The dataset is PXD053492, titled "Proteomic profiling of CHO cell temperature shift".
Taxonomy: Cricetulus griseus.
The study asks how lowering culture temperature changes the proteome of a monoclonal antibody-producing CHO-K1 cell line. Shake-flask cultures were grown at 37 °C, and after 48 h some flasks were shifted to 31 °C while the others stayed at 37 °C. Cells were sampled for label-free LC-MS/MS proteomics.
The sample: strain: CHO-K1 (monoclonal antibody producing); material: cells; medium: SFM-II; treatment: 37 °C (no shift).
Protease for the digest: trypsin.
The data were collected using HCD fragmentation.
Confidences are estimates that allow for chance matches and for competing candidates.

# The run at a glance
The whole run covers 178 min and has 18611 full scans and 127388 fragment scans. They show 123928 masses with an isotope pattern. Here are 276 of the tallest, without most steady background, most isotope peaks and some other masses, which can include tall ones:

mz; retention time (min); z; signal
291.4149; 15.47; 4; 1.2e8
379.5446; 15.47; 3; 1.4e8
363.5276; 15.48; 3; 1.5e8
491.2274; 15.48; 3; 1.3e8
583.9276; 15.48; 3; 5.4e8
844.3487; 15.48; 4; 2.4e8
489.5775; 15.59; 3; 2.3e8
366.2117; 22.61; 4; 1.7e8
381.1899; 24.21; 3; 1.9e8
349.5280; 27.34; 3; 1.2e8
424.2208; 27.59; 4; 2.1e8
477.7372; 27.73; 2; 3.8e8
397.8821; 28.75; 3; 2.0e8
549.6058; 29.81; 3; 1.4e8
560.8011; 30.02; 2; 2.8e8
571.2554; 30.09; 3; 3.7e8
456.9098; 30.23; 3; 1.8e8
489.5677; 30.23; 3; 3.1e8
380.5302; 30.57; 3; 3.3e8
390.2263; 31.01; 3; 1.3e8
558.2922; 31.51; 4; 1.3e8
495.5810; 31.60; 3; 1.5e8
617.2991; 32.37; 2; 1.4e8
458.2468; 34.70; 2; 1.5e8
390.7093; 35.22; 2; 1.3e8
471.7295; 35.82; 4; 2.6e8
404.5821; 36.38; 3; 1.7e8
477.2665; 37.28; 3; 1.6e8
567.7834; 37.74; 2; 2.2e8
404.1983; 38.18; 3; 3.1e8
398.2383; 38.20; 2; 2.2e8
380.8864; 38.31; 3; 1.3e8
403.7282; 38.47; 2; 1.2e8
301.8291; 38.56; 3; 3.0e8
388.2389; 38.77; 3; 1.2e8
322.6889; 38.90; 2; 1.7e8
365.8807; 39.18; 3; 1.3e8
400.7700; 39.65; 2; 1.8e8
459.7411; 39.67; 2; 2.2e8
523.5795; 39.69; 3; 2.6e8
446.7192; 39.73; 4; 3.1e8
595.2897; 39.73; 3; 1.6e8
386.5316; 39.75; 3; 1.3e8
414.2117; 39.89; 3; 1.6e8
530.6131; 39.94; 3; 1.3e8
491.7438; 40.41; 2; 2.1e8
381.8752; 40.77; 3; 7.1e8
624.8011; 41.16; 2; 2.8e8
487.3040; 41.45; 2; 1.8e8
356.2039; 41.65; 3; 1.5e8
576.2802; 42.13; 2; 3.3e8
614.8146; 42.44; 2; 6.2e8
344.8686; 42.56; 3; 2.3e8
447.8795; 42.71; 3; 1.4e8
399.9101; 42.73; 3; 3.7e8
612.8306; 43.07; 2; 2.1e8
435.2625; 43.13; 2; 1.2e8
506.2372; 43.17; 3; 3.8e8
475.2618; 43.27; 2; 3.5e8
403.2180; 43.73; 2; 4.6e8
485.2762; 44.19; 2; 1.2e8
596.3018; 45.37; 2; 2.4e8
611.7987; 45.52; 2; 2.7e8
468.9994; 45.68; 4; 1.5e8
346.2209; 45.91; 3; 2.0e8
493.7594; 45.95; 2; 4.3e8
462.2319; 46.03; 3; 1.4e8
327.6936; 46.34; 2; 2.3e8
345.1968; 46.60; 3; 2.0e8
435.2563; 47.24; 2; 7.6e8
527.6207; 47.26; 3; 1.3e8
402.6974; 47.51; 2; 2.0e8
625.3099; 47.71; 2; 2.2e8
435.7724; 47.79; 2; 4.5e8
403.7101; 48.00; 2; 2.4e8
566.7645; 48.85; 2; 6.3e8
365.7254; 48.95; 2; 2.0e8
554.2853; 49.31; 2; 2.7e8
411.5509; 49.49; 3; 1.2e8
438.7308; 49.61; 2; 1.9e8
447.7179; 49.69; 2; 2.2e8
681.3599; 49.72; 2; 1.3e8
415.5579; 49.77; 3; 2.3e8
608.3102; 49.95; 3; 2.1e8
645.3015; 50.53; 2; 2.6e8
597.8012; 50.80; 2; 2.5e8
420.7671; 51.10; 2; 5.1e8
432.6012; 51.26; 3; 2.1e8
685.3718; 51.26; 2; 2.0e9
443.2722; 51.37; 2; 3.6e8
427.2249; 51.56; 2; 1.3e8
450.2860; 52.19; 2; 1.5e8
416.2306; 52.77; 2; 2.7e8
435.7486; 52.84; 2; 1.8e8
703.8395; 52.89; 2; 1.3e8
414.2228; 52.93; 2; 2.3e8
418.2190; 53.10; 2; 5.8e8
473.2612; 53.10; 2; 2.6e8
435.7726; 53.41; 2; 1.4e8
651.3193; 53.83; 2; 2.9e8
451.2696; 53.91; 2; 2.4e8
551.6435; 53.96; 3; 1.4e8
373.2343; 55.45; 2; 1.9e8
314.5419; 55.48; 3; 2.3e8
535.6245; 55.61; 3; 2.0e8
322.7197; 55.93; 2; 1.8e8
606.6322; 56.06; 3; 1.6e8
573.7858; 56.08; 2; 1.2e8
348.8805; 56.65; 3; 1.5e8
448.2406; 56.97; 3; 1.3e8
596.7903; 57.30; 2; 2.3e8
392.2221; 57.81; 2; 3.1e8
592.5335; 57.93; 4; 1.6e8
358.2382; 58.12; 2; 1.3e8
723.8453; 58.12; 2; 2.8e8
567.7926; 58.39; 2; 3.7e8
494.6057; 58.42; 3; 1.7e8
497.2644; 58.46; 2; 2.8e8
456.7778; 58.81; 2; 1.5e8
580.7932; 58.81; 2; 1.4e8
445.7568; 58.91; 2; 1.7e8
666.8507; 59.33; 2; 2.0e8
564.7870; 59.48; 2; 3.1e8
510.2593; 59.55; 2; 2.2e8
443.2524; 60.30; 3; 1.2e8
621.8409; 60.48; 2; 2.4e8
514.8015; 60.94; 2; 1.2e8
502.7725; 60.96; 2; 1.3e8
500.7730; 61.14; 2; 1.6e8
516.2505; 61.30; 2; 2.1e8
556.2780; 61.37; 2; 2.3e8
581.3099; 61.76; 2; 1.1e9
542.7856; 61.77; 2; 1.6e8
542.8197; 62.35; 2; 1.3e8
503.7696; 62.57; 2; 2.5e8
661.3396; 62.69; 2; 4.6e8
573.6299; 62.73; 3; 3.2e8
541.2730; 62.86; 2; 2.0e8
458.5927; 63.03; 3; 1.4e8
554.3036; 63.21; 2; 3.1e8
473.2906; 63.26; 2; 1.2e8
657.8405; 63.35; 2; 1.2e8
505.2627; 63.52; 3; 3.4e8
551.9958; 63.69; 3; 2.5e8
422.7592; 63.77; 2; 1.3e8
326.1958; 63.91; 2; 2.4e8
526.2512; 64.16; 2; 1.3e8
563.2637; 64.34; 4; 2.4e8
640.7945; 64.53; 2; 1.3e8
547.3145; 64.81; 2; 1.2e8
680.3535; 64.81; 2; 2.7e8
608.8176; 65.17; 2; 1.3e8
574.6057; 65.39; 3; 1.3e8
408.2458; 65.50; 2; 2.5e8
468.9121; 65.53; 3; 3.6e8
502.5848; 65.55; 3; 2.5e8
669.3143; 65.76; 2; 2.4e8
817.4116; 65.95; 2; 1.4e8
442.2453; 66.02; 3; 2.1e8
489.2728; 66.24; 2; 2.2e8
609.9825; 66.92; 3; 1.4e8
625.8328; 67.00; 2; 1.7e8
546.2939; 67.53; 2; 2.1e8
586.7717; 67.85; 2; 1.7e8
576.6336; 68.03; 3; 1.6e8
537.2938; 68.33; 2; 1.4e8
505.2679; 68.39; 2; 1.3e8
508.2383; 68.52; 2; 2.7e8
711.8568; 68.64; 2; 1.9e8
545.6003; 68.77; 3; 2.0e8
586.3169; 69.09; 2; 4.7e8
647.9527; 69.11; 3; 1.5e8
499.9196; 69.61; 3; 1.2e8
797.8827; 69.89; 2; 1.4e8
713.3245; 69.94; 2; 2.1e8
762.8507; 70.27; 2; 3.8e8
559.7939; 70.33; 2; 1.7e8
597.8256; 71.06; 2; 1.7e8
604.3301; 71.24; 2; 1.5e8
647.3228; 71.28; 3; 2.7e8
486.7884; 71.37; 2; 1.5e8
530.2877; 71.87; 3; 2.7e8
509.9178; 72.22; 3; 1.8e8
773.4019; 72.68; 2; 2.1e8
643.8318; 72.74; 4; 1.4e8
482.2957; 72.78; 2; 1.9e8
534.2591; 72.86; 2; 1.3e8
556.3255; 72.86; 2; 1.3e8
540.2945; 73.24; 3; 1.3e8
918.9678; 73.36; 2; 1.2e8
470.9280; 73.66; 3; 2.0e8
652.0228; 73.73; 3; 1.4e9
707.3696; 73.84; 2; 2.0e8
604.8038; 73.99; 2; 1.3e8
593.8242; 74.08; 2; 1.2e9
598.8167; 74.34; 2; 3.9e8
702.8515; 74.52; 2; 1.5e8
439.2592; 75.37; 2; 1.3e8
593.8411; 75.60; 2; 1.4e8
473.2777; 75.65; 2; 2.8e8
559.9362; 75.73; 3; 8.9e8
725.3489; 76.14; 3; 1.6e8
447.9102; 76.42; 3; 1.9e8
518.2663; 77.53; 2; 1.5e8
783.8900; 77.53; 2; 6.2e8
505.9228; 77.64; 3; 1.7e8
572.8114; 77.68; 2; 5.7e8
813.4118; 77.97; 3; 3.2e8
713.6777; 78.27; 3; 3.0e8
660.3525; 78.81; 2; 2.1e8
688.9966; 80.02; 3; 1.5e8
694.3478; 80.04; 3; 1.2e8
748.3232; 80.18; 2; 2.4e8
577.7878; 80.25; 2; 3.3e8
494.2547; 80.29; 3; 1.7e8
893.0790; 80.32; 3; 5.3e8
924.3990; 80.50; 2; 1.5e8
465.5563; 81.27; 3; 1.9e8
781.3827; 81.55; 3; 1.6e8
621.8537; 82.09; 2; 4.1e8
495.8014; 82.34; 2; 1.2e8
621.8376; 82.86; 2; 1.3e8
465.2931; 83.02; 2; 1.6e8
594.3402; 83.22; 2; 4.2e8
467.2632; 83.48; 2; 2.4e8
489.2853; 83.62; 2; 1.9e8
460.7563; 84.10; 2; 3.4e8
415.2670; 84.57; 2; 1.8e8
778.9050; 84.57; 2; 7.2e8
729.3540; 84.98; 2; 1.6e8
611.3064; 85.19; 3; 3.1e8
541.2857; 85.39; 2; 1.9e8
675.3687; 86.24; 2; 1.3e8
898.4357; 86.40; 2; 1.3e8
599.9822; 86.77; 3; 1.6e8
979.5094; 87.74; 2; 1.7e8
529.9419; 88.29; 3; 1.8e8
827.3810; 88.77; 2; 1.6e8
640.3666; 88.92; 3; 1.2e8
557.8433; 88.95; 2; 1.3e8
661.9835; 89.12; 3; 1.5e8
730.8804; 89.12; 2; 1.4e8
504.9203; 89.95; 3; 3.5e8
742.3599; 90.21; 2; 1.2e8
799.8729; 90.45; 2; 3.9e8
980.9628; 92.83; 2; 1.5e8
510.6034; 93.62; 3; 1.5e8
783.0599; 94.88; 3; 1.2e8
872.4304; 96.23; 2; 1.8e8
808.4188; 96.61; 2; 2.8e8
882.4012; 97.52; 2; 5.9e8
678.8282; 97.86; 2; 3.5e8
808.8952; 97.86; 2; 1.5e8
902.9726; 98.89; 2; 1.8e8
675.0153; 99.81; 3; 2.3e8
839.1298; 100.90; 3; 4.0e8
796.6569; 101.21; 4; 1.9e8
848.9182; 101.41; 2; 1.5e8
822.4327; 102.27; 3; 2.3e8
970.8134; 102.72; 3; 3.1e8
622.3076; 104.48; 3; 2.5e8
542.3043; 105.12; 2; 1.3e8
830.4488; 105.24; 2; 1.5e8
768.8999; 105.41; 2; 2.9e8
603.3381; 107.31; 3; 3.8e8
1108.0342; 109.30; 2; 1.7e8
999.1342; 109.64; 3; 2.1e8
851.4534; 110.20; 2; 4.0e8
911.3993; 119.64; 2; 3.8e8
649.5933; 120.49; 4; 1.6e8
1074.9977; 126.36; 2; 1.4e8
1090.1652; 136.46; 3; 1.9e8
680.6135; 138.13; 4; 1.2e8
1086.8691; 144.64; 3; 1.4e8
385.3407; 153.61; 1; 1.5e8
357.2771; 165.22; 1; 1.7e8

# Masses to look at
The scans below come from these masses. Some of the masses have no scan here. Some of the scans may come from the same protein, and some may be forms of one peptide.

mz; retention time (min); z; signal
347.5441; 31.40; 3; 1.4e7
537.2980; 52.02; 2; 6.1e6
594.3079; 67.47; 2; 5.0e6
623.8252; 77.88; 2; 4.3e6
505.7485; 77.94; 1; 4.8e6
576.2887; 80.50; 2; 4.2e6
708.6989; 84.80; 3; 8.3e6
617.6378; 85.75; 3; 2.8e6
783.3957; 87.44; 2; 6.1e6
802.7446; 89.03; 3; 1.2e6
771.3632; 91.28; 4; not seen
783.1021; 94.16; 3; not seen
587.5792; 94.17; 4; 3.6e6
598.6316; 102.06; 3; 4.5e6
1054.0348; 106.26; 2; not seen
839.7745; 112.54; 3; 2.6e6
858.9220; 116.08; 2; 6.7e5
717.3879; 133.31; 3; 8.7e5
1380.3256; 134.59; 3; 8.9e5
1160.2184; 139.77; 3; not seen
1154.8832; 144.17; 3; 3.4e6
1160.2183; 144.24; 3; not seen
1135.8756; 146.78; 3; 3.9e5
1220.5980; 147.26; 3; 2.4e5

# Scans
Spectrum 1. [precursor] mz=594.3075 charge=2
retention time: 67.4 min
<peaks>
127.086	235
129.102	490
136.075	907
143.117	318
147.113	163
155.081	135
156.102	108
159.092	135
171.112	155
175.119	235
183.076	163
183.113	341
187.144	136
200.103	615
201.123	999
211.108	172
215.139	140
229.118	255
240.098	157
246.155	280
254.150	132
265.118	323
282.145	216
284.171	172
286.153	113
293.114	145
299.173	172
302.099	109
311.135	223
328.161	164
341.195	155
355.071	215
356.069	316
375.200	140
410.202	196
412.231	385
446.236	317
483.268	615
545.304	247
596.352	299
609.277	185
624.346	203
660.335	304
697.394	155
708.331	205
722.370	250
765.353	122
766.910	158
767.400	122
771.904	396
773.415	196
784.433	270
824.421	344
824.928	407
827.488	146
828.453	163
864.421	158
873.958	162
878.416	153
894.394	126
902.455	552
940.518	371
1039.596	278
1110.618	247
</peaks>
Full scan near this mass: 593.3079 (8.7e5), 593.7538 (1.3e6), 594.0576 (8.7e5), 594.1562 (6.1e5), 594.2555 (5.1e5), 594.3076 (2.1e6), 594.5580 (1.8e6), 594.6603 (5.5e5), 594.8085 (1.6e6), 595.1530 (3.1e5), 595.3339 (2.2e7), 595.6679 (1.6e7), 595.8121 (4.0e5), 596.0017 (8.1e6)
Annotation: 175.119 y1, 773.415 y6, 902.455 y7, 286.153 b2, 159.092 immonium W
Leading candidate: VWEEQLVER
Conf.: 80%
Competing matches: REEEELARR [10%]
More than one peptide fits the precursor and some of the fragments.
Further peaks fit a co-eluting peptide: EVAQQAVDADVHAVGVSTLAAGHK [z=4] - 147.113 y1, 229.118 b2, 284.171 y2, 341.195 y3, 412.231 y4, 483.268 y5, 596.352 y6, 784.433 y8, 940.518 y10, 1039.596 y11

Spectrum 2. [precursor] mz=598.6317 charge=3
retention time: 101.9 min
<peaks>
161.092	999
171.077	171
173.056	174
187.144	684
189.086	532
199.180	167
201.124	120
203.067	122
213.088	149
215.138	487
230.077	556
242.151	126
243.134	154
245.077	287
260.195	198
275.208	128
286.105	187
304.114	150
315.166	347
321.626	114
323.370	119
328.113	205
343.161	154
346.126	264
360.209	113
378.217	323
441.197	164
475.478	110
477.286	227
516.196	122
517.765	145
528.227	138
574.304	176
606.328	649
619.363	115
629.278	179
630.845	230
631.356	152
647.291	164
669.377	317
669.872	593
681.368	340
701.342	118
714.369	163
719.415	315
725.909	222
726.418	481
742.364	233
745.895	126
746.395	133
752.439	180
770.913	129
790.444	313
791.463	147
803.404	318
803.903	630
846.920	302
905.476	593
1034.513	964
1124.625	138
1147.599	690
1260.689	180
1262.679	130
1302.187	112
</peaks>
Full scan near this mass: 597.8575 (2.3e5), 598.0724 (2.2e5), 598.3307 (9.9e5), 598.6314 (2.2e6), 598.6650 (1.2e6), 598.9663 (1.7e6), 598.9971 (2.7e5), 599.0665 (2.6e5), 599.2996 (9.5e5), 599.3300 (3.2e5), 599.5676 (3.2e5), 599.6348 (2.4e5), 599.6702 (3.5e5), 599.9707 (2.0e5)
Annotation: 275.208 y2, 378.217 y3, 477.286 y4, 606.328 y5, 719.415 y6, 360.209 y6^2, 790.444 y7, 905.476 y8, 1034.513 y9, 517.765 y9^2, 1147.599 y10, 574.304 y10^2, 1260.689 y11, 630.845 y11^2, 681.368 y12^2, 745.895 y13^2, 803.404 y14^2, 846.920 y15^2, 189.086 b2, 304.114 b3, 647.291 b6, 171.077 b2-H2O, 286.105 b3-H2O, 516.196 b5-H2O, 629.278 b6-H2O, 742.364 b7-H2O, 161.092 a2, 187.144 int. TL-CO, 203.067 int. SD, 215.138 int. TL, 243.134 int. LE, 245.077 int. DE, 328.113 int. DET-H2O, 346.126 int. DET, 746.395 y13^2+i
Leading candidate: TSDETLLEDAIEVCKK
Conf.: 99%

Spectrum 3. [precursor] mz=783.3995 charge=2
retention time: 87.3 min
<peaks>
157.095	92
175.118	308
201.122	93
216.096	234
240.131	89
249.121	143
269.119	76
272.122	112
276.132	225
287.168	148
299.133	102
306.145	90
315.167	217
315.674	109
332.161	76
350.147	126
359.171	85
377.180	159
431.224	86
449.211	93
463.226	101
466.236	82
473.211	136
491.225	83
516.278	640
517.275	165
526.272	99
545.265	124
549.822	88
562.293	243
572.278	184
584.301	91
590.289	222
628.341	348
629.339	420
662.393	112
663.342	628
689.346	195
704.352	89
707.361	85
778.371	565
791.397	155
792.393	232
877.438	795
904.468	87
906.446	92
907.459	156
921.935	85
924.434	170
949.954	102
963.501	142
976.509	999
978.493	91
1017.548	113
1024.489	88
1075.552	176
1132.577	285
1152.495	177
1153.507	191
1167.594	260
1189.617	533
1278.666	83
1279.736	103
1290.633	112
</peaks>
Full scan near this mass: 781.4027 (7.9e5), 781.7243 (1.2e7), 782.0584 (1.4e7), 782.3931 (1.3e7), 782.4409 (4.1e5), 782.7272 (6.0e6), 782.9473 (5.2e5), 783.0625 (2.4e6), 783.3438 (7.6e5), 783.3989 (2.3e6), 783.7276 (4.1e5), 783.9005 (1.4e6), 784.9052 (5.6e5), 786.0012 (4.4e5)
Annotation: 516.278 y5, 663.342 y6, 778.371 y7, 877.438 y8, 976.509 y9, 1132.577 y11, 1189.617 y12, 276.132 b3, 377.180 b4, 491.225 b6, 590.289 b7, 201.122 y2-NH3, 287.168 y3-H2O, 359.171 b4-H2O, 473.211 b6-H2O, 572.278 b7-H2O, 463.226 a6, 562.293 a7, 157.095 int. GV, 216.096 int. TGG, 249.121 int. FT, 299.133 int. PNS, 306.145 int. GFT, 315.167 int. TGGV
Leading candidate: AGFTGGVVVDFPNSAK
Conf.: 99%

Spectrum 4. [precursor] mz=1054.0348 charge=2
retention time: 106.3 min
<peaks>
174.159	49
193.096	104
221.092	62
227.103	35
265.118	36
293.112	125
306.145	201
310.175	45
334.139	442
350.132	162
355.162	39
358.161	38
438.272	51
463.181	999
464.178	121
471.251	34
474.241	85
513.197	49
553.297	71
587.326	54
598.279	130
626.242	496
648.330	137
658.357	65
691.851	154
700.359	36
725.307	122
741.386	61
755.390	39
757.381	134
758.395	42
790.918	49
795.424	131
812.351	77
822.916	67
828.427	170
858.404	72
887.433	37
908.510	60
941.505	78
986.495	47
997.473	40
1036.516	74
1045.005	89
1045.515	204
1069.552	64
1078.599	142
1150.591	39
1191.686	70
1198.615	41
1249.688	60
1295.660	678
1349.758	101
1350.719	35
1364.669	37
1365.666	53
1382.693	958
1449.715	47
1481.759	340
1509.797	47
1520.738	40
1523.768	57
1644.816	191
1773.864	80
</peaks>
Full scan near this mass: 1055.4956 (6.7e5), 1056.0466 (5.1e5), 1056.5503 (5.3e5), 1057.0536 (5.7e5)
Annotation: 474.241 y4, 587.326 y5, 658.357 y6, 795.424 y7, 908.510 y8, 1078.599 y10, 1191.686 y11, 1349.758 y13, 1509.797 y14, 755.390 y14^2, 790.918 y15^2, 598.279 b6, 1449.715 b14, 1520.738 b15, 1045.515 parent-NH3^2
Leading candidate: (pyro)-QTISNAC(cam)GTIGLIHAIANNR
Conf.: 90%

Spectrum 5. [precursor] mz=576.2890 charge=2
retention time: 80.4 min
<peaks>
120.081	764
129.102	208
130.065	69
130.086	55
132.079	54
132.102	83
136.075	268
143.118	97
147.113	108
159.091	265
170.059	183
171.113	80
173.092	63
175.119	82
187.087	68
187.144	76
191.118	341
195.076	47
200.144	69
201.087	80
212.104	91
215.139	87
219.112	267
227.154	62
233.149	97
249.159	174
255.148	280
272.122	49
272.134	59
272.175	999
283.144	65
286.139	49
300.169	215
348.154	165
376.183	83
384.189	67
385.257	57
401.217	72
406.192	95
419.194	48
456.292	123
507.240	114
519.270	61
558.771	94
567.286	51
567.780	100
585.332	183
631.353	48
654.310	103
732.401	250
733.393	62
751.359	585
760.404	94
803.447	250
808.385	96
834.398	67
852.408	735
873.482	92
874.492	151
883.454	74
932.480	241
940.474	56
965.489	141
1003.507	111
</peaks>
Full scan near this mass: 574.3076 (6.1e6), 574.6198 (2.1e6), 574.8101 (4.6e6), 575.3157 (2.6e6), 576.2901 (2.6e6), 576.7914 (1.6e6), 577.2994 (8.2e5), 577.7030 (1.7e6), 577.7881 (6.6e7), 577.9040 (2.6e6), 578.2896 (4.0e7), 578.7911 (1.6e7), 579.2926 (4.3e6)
Annotation: 147.113 y1, 406.192 y4, 507.240 y5, 654.310 y6, 751.359 y7, 376.183 y7^2, 852.408 y8, 965.489 y9, 300.169 b2, 401.217 b3, 129.102 y1-H2O, 130.086 y1-NH3, 834.398 y8-H2O, 272.175 a2, 567.286 parent-H2O^2, 567.780 parent-NH3^2, 187.144 int. IT-CO, 215.139 int. IT, 120.081 immonium F, 159.091 immonium W
Leading candidate: WITPFTSGDK
Conf.: 99%

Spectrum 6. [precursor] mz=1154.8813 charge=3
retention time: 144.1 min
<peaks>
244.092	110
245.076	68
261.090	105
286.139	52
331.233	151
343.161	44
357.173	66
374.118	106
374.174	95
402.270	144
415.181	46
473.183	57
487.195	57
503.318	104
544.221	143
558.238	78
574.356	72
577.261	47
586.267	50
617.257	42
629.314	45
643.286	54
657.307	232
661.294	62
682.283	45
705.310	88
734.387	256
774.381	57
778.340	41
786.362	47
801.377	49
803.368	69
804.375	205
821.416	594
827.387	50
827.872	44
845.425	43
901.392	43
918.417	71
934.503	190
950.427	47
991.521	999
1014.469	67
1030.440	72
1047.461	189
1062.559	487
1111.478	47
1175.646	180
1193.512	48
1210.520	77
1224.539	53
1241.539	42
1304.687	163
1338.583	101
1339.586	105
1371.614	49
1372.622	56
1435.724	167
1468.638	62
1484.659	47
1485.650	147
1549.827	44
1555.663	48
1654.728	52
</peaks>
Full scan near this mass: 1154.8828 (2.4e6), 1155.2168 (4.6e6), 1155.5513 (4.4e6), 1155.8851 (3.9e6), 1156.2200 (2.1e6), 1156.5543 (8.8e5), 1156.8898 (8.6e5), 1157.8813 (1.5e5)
Annotation: 331.233 y3, 402.270 y4, 503.318 y5, 574.356 y6, 734.387 y7, 821.416 y8, 934.503 y9, 991.521 y10, 1062.559 y11, 1175.646 y12, 1304.687 y13, 1435.724 y14, 286.139 b3, 415.181 b4, 544.221 b5, 657.307 b6, 804.375 b7, 918.417 b8, 1047.461 b9, 1210.520 b10, 1338.583 b11, 1485.650 b12, 786.362 b7-H2O, 901.392 b8-NH3, 1030.440 b9-NH3, 1555.663 b13-NH3, 1654.728 b14-NH3, 629.314 a6, 244.092 int. NE, 245.076 int. DE, 261.090 int. ME, 343.161 int. VDQ, 357.173 int. DQL, 374.118 int. DEE, 374.174 int. LME, 1339.586 b11+i
Leading candidate: AVDEELFNEYQFSVDQLMELAGLSC(cam)ATAIAK
Conf.: 99%

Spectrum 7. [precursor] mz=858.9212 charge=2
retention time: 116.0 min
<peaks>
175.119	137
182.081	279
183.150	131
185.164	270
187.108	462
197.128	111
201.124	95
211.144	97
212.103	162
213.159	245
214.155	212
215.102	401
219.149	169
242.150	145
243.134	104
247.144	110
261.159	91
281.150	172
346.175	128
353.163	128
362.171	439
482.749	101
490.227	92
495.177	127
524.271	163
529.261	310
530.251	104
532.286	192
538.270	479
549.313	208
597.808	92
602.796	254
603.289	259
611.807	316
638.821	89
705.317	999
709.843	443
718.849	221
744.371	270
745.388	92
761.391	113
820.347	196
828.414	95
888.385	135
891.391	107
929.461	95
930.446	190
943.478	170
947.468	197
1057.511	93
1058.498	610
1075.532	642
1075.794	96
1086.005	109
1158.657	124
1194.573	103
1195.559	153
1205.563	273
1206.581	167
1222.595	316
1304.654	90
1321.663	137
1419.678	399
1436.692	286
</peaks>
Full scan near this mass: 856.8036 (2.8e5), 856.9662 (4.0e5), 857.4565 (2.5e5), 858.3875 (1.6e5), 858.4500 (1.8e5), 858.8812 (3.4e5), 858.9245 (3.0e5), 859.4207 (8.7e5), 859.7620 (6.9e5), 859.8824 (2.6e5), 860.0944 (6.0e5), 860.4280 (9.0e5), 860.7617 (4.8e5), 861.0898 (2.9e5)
Annotation: 182.081 y1, 281.150 y2, 709.843 y11^2, 242.150 b2, 549.313 b5, 761.391 b7, 947.468 b8, 1075.532 b9, 538.270 b9^2, 1222.595 b10, 611.807 b10^2, 1321.663 b11, 1436.692 b12, 718.849 b12^2, 532.286 b5-NH3, 744.371 b7-NH3, 929.461 b8-H2O, 930.446 b8-NH3, 1057.511 b9-H2O, 1058.498 b9-NH3, 529.261 b9-H2O^2, 1205.563 b10-NH3, 602.796 b10-H2O^2, 603.289 b10-NH3^2, 1304.654 b11-NH3, 1419.678 b12-NH3, 214.155 a2, 187.108 int. VD-CO, 215.102 int. VD, 219.149 int. FV-CO, 247.144 int. FV, 362.171 int. FVD, 490.227 int. QFVD
Leading candidate: QLGLHPDWQFVDVY
Conf.: 99%

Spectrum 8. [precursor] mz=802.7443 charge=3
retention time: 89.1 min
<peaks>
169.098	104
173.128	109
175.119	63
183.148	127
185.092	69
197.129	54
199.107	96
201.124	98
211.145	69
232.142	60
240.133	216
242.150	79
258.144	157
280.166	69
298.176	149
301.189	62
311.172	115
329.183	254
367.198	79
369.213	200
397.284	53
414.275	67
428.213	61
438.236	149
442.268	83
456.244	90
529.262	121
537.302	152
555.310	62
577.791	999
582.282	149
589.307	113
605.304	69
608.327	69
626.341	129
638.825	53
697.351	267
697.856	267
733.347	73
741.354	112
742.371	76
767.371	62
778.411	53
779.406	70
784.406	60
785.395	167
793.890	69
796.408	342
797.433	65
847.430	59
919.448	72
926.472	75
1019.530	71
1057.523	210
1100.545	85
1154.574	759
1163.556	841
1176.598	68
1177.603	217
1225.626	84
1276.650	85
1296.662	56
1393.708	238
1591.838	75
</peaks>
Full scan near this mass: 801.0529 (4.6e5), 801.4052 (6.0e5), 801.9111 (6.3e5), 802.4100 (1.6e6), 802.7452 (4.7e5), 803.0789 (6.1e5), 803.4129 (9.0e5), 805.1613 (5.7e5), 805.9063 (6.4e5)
Annotation: 175.119 y1, 605.304 y5, 742.371 y6, 1057.523 y9, 529.262 y9^2, 1154.574 y10, 577.791 y10^2, 1225.626 y11, 1296.662 y12, 1393.708 y13, 697.351 y13^2, 796.408 y15^2, 185.092 b2, 298.176 b3, 369.213 b4, 456.244 b5, 555.310 b6, 626.341 b7, 280.166 b3-H2O, 438.236 b5-H2O, 537.302 b6-H2O, 169.098 int. PA, 183.148 int. PL-CO, 199.107 int. TP, 211.145 int. PL, 240.133 int. PAA, 258.144 int. ASV, 329.183 int. ASVA, 367.198 int. PTPA, 697.856 y13^2+i
Leading candidate: SPLASVASTPTPAAPPAFHGMLER isolated at M+1
Conf.: 99%

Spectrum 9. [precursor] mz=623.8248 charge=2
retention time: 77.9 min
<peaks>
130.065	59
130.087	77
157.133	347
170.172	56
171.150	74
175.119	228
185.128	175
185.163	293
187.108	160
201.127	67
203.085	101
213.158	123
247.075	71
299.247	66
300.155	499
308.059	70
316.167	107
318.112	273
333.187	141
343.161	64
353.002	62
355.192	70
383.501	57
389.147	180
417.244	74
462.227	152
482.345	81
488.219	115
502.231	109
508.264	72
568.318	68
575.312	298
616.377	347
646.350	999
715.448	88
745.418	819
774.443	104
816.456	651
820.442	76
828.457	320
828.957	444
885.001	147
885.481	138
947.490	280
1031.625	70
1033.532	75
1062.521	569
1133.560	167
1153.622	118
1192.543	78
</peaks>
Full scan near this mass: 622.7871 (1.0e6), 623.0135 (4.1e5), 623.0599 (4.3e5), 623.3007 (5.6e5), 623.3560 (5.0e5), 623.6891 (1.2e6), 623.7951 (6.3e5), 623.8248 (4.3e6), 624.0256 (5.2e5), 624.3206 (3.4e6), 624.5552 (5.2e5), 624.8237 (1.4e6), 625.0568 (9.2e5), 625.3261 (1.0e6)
Annotation: 175.119 y1, 333.187 y3, 462.227 y4, 575.312 y5, 646.350 y6, 745.418 y7, 816.456 y8, 947.490 y9, 1062.521 y10, 1133.560 y11, 185.128 b2, 300.155 b3, 502.231 b5, 157.133 a2, 203.085 int. MA, 247.075 int. DM, 318.112 int. ADM, 389.147 int. ADMA
Leading candidate: LADMAVALESAR
Conf.: 99%
Further peaks fit a co-eluting peptide: VLLRPQTSEEVSQILR [z=3] - 213.158 b2, 482.345 b4, 616.377 y5, 715.448 y6, 1153.622 b10

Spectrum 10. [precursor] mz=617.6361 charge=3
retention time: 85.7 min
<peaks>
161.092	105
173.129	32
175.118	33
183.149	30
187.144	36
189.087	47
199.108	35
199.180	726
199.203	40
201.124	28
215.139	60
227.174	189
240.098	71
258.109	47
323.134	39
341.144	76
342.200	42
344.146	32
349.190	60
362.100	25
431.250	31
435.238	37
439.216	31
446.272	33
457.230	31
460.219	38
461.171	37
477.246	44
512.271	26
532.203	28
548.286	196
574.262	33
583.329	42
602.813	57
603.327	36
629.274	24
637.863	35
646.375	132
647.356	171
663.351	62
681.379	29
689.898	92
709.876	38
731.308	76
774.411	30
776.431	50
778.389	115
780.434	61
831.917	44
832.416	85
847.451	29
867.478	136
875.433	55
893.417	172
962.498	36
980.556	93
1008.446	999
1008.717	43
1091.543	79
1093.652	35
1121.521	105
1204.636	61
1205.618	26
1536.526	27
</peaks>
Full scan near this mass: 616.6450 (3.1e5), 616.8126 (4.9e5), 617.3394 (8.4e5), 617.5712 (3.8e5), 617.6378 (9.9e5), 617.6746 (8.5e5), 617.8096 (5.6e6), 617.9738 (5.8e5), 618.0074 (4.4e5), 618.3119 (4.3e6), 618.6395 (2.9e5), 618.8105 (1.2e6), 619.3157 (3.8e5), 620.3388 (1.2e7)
Compared with scan 2, this peptide measures about 57.01 Da heavier. Recurring here: scan 2's b2. Moved by the same mass: that scan's y3 to 435.238, y5 to 663.351, y6 to 776.431, y8 to 962.498, y9 to 1091.543.
Annotation: 435.238 y3, 663.351 y5, 776.431 y6, 962.498 y8, 1091.543 y9, 1204.636 y10, 602.813 y10^2, 709.876 y12^2, 774.411 y13^2, 831.917 y14^2, 875.433 y15^2, 189.087 b2, 629.274 b6-H2O, 161.092 a2, 832.416 y14^2+i
Leading candidate: TSDETLLEDAIEVC(cam)KK
Conf.: 90%
Further peaks fit a co-eluting peptide: LIDDMVAQAMK [z=2] - 227.174 b2, 342.200 b3, 349.190 y3, 457.230 b4, 477.246 y4, 548.286 y5, 647.356 y6, 893.417 y8, 1008.446 y9

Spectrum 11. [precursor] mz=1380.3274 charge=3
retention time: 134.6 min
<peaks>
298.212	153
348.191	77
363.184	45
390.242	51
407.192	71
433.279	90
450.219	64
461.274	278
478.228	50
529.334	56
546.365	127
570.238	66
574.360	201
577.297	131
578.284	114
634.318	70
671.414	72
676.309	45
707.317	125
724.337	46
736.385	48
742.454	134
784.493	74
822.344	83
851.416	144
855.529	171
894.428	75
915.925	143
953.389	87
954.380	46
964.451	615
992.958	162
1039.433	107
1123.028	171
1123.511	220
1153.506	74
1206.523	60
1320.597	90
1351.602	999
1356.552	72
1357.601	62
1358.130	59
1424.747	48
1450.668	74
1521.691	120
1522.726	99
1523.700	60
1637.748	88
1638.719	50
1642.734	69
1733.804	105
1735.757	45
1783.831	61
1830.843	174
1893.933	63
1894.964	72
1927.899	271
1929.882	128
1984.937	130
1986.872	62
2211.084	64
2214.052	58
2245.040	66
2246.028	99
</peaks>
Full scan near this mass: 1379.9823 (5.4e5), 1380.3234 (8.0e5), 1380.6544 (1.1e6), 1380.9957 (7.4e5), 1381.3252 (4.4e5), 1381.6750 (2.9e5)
Annotation: 363.184 y3, 450.219 y4, 578.284 y6, 707.317 y7, 822.344 y8, 953.389 y9, 1153.506 y11, 1351.602 y13, 676.309 y13^2, 1450.668 y14, 1521.691 y15, 1733.804 y17, 1830.843 y18, 915.925 y18^2, 1927.899 y19, 964.451 y19^2, 1984.937 y20, 992.958 y20^2, 2245.040 y22, 1123.028 y22^2, 1357.601 y26^2, 298.212 b3, 461.274 b4, 574.360 b5, 671.414 b6, 784.493 b7, 855.529 b8, 1424.747 b13, 1893.933 b17, 2211.084 b20, 433.279 a4, 546.365 a5, 390.242 int. LLY, 407.192 int. PPPD, 478.228 int. PPPDA, 570.238 int. PEVED, 577.297 int. PPPDAV, 2246.028 y22+i
Leading candidate: ALLYLPIAPEVEDPEENPYGPPPDAVPTSLMDEGASSEK isolated at M+1
Conf.: 98%

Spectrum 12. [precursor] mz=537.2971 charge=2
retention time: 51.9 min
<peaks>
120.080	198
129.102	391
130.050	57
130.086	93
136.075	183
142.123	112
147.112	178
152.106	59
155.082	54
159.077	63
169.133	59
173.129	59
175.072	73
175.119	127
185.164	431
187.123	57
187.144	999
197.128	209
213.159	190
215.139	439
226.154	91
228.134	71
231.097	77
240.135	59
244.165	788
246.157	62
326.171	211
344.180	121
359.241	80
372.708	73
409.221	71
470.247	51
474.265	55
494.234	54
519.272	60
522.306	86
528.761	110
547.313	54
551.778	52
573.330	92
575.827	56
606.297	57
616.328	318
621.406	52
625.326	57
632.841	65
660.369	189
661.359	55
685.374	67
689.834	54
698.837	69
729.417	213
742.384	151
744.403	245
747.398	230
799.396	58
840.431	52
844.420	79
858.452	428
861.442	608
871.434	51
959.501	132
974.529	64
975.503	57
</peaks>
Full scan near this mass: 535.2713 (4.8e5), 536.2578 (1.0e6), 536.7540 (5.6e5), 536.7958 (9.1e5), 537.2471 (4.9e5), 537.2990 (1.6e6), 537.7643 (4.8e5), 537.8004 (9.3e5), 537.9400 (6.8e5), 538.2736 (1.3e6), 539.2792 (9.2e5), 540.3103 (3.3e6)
Annotation: 175.119 y1, 246.157 y2, 359.241 y3, 474.265 y4, 573.330 y5, 660.369 y6, 747.398 y7, 861.442 y8, 974.529 y9, 213.159 b2, 844.420 y8-NH3, 185.164 a2
Leading candidate: VLNSSVDLAR
Conf.: 99%
Further peaks fit a co-eluting peptide: LTELGTVDPK [z=2] - 147.112 y1, 215.139 b2, 244.165 y2, 344.180 b3, 616.328 y6, 729.417 y7, 858.452 y8, 959.501 y9

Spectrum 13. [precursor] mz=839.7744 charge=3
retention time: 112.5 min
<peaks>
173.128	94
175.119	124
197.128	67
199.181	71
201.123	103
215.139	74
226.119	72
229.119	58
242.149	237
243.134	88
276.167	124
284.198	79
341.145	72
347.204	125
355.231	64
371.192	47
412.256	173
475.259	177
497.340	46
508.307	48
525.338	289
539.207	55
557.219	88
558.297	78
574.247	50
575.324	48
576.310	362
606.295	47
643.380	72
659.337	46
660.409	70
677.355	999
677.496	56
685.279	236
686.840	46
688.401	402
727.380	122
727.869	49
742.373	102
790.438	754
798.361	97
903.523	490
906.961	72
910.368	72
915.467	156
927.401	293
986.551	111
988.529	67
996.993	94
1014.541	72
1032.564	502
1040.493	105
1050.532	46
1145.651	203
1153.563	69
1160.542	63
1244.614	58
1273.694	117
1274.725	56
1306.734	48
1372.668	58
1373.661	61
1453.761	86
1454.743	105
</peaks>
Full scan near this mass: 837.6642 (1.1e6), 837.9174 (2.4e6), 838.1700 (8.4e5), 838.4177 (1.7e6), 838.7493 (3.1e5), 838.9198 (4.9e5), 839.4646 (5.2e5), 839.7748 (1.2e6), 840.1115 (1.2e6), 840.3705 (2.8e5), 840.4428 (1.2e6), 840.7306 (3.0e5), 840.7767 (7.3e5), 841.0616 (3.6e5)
Annotation: 175.119 y1, 276.167 y2, 347.204 y3, 475.259 y4, 576.310 y5, 677.355 y6, 790.438 y7, 903.523 y8, 1032.564 y9, 1145.651 y10, 1273.694 y11, 915.467 y16^2, 996.993 y17^2, 284.198 b3, 412.256 b4, 525.338 b5, 688.401 b6, 1244.614 b11, 1372.668 b12, 558.297 y5-H2O, 659.337 y6-H2O, 1014.541 y9-H2O, 906.961 y16-NH3^2, 508.307 b5-NH3, 497.340 a5, 660.409 a6, 197.128 int. IT-H2O, 215.139 int. IT, 242.149 int. LQ, 243.134 int. LE, 341.145 int. PEN, 355.231 int. LQL, 371.192 int. EQL, 557.219 int. PENSE, 685.279 int. PENSEQ, 1373.661 b12+i
Leading candidate: AVLQLYPENSEQLELITTQATR
Conf.: 99%

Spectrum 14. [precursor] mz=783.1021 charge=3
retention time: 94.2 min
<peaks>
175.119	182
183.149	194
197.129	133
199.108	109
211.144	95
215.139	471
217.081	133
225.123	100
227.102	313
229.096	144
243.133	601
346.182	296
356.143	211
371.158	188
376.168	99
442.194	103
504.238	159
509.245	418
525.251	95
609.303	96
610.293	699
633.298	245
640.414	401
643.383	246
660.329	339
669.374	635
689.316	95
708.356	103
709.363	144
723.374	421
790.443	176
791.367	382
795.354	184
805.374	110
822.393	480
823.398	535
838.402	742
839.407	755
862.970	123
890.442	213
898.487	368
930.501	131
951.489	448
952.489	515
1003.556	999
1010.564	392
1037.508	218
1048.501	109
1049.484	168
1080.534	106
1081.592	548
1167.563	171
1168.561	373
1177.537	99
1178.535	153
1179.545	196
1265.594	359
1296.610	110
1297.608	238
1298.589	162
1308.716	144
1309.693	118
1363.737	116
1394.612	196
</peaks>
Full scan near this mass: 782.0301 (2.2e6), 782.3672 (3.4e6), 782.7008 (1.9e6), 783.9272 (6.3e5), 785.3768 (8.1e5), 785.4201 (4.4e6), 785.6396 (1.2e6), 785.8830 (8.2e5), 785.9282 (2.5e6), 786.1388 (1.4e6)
Annotation: 790.443 y7, 862.970 y15^2, 898.487 y16^2, 1003.556 y18^2, 669.374 y18^3, 243.133 b2, 225.123 b2-H2O, 215.139 a2
Leading candidate: ELVPIAAQLDKEHLFPTAQVK
Conf.: 90%
Further peaks fit a co-eluting peptide: KPGMFFNPEESELDLTYGNR [z=3] - 175.119 y1, 346.182 y3, 509.245 y4, 610.293 y5, 708.356 b6, 723.374 y6, 822.393 b7, 838.402 y7, 951.489 y8, 1080.534 y9, 1167.563 y10, 1177.537 b10, 1296.610 y11

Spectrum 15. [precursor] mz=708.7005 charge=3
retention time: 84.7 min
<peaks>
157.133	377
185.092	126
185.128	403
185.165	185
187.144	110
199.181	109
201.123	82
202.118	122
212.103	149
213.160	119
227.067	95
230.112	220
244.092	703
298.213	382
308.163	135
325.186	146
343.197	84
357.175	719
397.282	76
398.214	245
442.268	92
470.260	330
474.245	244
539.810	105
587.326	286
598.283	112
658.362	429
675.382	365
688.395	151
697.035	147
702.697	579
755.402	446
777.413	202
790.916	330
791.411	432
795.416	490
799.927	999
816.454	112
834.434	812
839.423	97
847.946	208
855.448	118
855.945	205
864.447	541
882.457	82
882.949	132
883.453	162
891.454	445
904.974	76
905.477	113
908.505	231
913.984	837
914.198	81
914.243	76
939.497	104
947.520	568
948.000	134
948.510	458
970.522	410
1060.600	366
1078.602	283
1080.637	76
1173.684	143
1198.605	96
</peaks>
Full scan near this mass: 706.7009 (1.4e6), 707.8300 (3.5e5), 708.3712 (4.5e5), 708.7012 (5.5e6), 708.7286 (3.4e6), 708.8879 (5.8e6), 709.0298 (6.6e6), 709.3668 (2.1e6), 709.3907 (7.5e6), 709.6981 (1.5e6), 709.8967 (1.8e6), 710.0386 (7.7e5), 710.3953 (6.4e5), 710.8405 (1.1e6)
Against scan 4, this peptide measures about 17.02 Da heavier. Recurring here: scan 4's y4, y5, y6, y7, y8, y10, y14^2 and y15^2.
Annotation: 474.245 y4, 587.326 y5, 658.362 y6, 795.416 y7, 398.214 y7^2, 908.505 y8, 1078.602 y10, 539.810 y10^2, 675.382 y13^2, 755.402 y14^2, 790.916 y15^2, 847.946 y16^2, 891.454 y17^2, 948.000 y18^2, 230.112 b2, 343.197 b3, 839.423 y16-NH3^2, 882.457 y17-H2O^2, 882.949 y17-NH3^2, 939.497 y18-NH3^2, 212.103 b2-H2O, 325.186 b3-H2O, 598.283 b6-NH3, 1198.605 b12-H2O, 202.118 a2, 702.697 parent-H2O^3, 397.282 int. IGLI, 791.411 y15^2+i, 883.453 y17-NH3^2+i
Leading candidate: QTISNAC(cam)GTIGLIHAIANNR
Conf.: 99%
Further peaks fit a co-eluting peptide: DQLLLGPTYATPK [z=2] - 244.092 b2, 357.175 b3, 470.260 b4, 777.413 y7, 834.434 y8, 947.520 y9, 1060.600 y10, 1173.684 y11

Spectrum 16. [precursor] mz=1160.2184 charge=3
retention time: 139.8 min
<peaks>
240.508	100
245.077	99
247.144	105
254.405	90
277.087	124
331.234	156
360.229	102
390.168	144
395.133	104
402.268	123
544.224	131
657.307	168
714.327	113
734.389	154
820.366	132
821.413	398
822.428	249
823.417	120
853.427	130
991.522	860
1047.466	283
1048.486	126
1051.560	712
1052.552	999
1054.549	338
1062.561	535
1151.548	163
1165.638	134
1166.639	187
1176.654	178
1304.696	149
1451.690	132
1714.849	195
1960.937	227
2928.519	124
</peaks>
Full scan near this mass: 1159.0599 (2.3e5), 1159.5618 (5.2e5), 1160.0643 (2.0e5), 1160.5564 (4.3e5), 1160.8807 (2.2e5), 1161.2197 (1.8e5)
Relative to scan 6, this peptide measures about 16.01 Da heavier. Recurring here: scan 6's b9, y3, y4, y7, y8, y10, y11 and y13.
Annotation: 331.234 y3, 402.268 y4, 734.389 y7, 821.413 y8, 991.522 y10, 1062.561 y11, 1304.696 y13, 544.224 b5, 657.307 b6, 1047.466 b9, 390.168 int. LM(ox)E
Leading candidate: AVDEELFNEYQFSVDQLM(ox)ELAGLSC(cam)ATAIAK
Conf.: 90%

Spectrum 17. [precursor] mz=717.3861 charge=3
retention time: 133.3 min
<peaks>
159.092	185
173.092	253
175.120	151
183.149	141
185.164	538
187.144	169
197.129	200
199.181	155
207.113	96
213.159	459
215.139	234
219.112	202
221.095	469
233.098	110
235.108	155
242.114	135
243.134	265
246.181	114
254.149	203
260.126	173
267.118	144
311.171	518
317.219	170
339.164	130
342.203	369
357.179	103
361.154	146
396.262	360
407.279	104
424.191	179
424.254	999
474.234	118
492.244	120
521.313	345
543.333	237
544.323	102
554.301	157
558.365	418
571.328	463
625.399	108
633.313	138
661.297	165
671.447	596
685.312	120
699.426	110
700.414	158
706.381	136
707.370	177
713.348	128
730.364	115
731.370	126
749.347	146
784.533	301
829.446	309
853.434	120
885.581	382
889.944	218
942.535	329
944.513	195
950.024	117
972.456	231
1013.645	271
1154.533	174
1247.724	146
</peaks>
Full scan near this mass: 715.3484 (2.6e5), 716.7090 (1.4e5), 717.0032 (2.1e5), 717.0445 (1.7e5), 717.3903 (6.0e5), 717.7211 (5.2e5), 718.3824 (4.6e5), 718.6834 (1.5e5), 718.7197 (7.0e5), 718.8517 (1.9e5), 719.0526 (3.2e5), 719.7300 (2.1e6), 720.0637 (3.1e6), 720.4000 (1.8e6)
Annotation: 246.181 y2, 317.219 y3, 558.365 y5, 671.447 y6, 784.533 y7, 885.581 y8, 1013.645 y9, 1247.724 y11, 173.092 b2, 260.126 b3, 661.297 b6, 242.114 b3-H2O, 972.456 b9-H2O, 361.154 int. SLC(cam)
Leading candidate: TASLC(cam)QLESFQTLLIQAVK
Conf.: 99%

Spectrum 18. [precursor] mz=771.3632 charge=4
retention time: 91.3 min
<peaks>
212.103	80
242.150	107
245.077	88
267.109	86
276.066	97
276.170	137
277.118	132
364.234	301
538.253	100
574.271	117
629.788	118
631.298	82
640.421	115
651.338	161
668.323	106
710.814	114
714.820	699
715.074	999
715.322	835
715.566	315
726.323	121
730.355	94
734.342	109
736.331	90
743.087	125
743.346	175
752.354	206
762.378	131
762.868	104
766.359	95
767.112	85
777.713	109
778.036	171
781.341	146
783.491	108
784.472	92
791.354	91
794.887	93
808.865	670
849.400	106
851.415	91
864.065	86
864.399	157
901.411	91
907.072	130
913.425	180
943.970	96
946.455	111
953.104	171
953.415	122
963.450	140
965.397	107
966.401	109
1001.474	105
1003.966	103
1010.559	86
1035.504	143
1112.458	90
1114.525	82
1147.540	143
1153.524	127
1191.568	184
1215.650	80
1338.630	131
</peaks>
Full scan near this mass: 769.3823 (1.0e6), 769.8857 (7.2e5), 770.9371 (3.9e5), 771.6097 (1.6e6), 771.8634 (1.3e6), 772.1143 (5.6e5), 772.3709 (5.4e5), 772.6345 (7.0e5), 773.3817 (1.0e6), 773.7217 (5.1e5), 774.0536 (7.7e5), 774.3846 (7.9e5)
Annotation: 538.253 y4, 651.338 y5, 766.359 y6, 913.425 y7, 1147.540 y9, 574.271 y9^2, 808.865 y13^2, 946.455 y15^2, 631.298 y15^3, 1003.966 y16^2, 777.713 y19^3, 864.065 y22^3, 907.072 y23^3, 714.820 y24^4, 364.234 b3, 752.354 b7, 849.400 b8, 963.450 b9, 1191.568 b11, 1338.630 b12, 277.118 y2-H2O, 629.788 y10-NH3^2, 864.399 y14-NH3^2, 734.342 b7-H2O, 767.112 parent-NH3^4, 715.074 y24^4+i, 715.322 y24^4+2i, 715.566 y24^4+3i
Leading candidate: ILHEDGSPNLDFKPEDQPHFDIKDEF
Conf.: 99%

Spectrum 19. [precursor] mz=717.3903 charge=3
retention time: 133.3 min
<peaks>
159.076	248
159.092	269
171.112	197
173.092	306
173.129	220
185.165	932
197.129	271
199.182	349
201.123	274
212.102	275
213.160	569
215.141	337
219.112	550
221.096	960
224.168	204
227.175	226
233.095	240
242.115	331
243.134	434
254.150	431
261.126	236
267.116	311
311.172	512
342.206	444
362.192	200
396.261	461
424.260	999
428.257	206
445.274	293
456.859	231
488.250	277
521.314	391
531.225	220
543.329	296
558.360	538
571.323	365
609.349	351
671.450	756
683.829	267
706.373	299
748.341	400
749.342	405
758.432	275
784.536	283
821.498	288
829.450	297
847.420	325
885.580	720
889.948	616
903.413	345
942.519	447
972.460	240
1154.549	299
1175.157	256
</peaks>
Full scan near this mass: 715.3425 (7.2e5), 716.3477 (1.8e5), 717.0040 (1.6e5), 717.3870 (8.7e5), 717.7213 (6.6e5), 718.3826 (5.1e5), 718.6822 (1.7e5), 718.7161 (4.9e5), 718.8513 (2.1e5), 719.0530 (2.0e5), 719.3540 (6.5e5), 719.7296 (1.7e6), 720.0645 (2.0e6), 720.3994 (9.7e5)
The same precursor as scan 17 and at about the same time. Shared peaks include scan 17's b2, y5, y6, y7 and y8.
Annotation: 445.274 y4, 558.360 y5, 671.450 y6, 784.536 y7, 885.580 y8, 173.092 b2, 903.413 b8, 428.257 y4-NH3, 242.115 b3-H2O, 972.460 b9-H2O
Leading candidate: TASLC(cam)QLESFQTLLIQAVK
Conf.: 90%

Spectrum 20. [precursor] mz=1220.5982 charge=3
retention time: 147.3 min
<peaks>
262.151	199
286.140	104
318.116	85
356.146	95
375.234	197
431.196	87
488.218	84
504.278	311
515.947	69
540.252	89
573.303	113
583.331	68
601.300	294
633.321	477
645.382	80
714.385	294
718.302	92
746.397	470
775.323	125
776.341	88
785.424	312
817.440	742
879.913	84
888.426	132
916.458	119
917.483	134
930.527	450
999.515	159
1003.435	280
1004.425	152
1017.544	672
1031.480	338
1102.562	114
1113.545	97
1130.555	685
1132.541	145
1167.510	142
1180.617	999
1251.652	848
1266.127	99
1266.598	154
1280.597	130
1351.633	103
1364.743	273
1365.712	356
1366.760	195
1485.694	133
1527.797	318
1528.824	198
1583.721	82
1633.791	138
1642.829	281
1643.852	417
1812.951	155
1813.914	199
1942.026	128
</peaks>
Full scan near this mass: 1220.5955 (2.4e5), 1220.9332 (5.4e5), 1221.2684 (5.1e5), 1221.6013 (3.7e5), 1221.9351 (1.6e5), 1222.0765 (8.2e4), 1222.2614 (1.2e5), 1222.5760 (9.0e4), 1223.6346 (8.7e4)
Annotation: 262.151 y2, 375.234 y3, 504.278 y4, 633.321 y5, 746.397 y6, 817.440 y7, 930.527 y8, 1017.544 y9, 1180.617 y10, 1251.652 y11, 1364.743 y12, 1527.797 y13, 1642.829 y14, 1812.951 y16, 318.116 b3, 431.196 b4, 488.218 b5, 601.300 b6, 714.385 b7, 785.424 b8, 916.458 b9, 1031.480 b10, 1130.555 b11, 1485.694 b14, 573.303 a6, 1102.562 a11, 286.140 int. GLD, 356.146 int. PEE
Leading candidate: MGELGLLAMDVPEEFSGAGLDYLAYSIALEEISR
Conf.: 99%

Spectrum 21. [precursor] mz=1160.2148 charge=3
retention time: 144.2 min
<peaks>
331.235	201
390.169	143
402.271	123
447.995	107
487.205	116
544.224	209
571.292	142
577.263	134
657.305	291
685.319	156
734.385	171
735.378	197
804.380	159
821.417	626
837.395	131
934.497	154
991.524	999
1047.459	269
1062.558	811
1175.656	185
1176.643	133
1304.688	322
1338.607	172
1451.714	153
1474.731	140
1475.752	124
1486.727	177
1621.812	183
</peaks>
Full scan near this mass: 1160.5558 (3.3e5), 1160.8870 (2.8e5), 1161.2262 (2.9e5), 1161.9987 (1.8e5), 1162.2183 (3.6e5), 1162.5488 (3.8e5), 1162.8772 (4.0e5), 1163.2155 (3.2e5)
Same precursor as scan 16, but 4 min later. Recurring here: that scan's b9, y3, y4, y7, y8, y10, y11 and y13.
Annotation: 331.235 y3, 402.271 y4, 734.385 y7, 821.417 y8, 934.497 y9, 991.524 y10, 1062.558 y11, 1175.656 y12, 1304.688 y13, 1451.714 y14, 544.224 b5, 657.305 b6, 804.380 b7, 1047.459 b9, 390.169 int. LM(ox)E, 487.205 int. DEEL
Leading candidate: AVDEELFNEYQFSVDQLM(ox)ELAGLSC(cam)ATAIAK
Conf.: 99%

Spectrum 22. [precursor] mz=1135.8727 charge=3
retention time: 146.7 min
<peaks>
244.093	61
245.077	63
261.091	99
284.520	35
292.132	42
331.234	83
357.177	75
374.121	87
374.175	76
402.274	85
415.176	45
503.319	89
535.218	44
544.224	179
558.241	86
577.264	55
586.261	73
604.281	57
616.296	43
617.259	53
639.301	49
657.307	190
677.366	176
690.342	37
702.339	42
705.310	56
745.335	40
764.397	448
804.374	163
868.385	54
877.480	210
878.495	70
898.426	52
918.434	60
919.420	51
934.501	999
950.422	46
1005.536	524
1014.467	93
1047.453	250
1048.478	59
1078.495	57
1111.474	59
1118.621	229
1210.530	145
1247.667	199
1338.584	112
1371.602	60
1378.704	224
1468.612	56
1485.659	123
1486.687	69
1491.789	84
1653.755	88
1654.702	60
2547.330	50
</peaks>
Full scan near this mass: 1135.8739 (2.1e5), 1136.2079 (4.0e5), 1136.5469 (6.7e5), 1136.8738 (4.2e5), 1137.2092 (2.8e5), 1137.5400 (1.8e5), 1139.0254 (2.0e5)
Against scan 6, the neutral mass is about 57.03 Da lighter. Recurring here: scan 6's b7, b9, b10, b11, b12, y3, y4 and y5. Shifted by that mass: that scan's y7 to 677.366, y8 to 764.397, y9 to 877.480, y10 to 934.501, y11 to 1005.536.
Annotation: 331.234 y3, 402.274 y4, 503.319 y5, 677.366 y7, 764.397 y8, 877.480 y9, 934.501 y10, 1005.536 y11, 1118.621 y12, 1247.667 y13, 1378.704 y14, 1491.789 y15, 544.224 b5, 657.307 b6, 804.374 b7, 1047.453 b9, 1210.530 b10, 1338.584 b11, 1485.659 b12, 639.301 b6-H2O, 1468.612 b12-NH3, 1653.755 b14-H2O, 244.093 int. NE, 245.077 int. DE, 261.091 int. ME, 292.132 int. YQ, 357.177 int. DQL, 374.121 int. DEE, 374.175 int. LME, 535.218 int. NEYQ
Leading candidate: AVDEELFNEYQFSVDQLMELAGLSCATAIAK
Conf.: 99%

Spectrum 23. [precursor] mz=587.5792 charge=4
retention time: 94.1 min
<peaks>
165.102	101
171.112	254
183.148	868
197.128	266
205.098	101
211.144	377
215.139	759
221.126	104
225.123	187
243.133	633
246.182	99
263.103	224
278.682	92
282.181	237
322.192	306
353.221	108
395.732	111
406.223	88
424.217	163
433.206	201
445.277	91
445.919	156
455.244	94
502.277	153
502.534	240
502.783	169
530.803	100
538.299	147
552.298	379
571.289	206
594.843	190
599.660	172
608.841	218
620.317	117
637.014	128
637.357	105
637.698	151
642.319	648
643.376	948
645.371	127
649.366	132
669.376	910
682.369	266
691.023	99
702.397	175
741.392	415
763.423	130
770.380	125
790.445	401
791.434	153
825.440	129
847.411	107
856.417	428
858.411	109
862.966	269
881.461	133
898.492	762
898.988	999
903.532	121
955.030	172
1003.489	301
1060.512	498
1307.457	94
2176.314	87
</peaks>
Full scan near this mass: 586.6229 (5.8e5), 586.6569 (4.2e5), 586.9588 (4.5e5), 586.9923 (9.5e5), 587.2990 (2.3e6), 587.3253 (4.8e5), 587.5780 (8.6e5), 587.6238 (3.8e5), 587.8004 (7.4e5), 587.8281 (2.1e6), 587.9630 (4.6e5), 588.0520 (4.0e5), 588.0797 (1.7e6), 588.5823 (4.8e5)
The same neutral mass as scan 14, at another charge and at about the same time. Shared peaks include that scan's b2, y7, y15^2, y16^2 and y18^3.
Annotation: 246.182 y2, 445.277 y4, 643.376 y6, 322.192 y6^2, 790.445 y7, 395.732 y7^2, 903.532 y8, 649.366 y11^2, 763.423 y13^2, 862.966 y15^2, 898.492 y16^2, 955.030 y17^2, 637.014 y17^3, 669.376 y18^3, 702.397 y19^3, 243.133 b2, 225.123 b2-H2O, 215.139 a2, 282.181 int. PIA, 353.221 int. PIAA, 898.988 y16^2+i
Leading candidate: ELVPIAAQLDKEHLFPTAQVK
Conf.: 99%
Further peaks fit a co-eluting peptide: LGFDVAFNYK [z=2] - 171.112 b2, 424.217 y3, 433.206 b4, 571.289 y4, 741.392 y6, 856.417 y7, 1003.489 y8, 1060.512 y9

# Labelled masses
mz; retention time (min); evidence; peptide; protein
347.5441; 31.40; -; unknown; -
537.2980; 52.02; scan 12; VLNSSVDLAR; Nek1
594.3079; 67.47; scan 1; VWEEQLVER (uncertain); Nek1, if the peptide is right
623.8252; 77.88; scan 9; LADMAVALESAR; Acads
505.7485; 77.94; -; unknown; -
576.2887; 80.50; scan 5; WITPFTSGDK; Acads
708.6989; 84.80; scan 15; QTISNAC(cam)GTIGLIHAIANNR; Ubiquitin carboxyl-terminal hydrolase (A0A8C2QH26)
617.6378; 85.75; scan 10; TSDETLLEDAIEVC(cam)KK; Ubiquitin carboxyl-terminal hydrolase (A0A8C2QH26)
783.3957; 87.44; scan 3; AGFTGGVVVDFPNSAK; 18S rRNA (guanine-N(7))-methyltransferase (G3HA07)
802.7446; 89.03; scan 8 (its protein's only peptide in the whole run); SPLASVASTPTPAAPPAFHGMLER isolated at M+1; Setdb1 (rests on one peptide)
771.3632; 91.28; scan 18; ILHEDGSPNLDFKPEDQPHFDIKDEF; Nenf
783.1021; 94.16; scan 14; ELVPIAAQLDKEHLFPTAQVK; Acads
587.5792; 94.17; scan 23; ELVPIAAQLDKEHLFPTAQVK; Acads
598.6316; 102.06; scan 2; TSDETLLEDAIEVCKK; Ubiquitin carboxyl-terminal hydrolase (A0A8C2QH26)
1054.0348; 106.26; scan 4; (pyro)-QTISNAC(cam)GTIGLIHAIANNR; Ubiquitin carboxyl-terminal hydrolase (A0A8C2QH26)
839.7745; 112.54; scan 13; AVLQLYPENSEQLELITTQATR; 18S rRNA (guanine-N(7))-methyltransferase (G3HA07)
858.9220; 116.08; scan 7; QLGLHPDWQFVDVY; Ubiquitin carboxyl-terminal hydrolase (A0A8C2QH26)
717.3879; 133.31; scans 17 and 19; TASLC(cam)QLESFQTLLIQAVK; Tprg1l
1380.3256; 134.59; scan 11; ALLYLPIAPEVEDPEENPYGPPPDAVPTSLMDEGASSEK isolated at M+1; Rbbp5
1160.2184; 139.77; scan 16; AVDEELFNEYQFSVDQLM(ox)ELAGLSC(cam)ATAIAK; Naxe
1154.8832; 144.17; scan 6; AVDEELFNEYQFSVDQLMELAGLSC(cam)ATAIAK; Naxe
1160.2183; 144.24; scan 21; AVDEELFNEYQFSVDQLM(ox)ELAGLSC(cam)ATAIAK; Naxe
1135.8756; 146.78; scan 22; AVDEELFNEYQFSVDQLMELAGLSCATAIAK; Naxe
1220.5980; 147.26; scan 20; MGELGLLAMDVPEEFSGAGLDYLAYSIALEEISR; Acads

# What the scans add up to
- Scans 2, 4, 7, 10 and 15: 3 peptides of Ubiquitin carboxyl-terminal hydrolase (A0A8C2QH26). These scans cover residues 22-35, 89-108 and 196-211 of its 230 residues.
- Scans 3 and 13: 2 peptides of 18S rRNA (guanine-N(7))-methyltransferase (I79_007244, G3HA07). These scans cover residues 174-211 of its 296 residues.
- Scans 5, 9, 14, 20 and 23: 4 peptides of Short-chain specific acyl-CoA dehydrogenase, mitochondrial (Acads, G3HI59). These scans cover residues 52-72, 74-107, 139-148 and 314-325 of its 412 residues.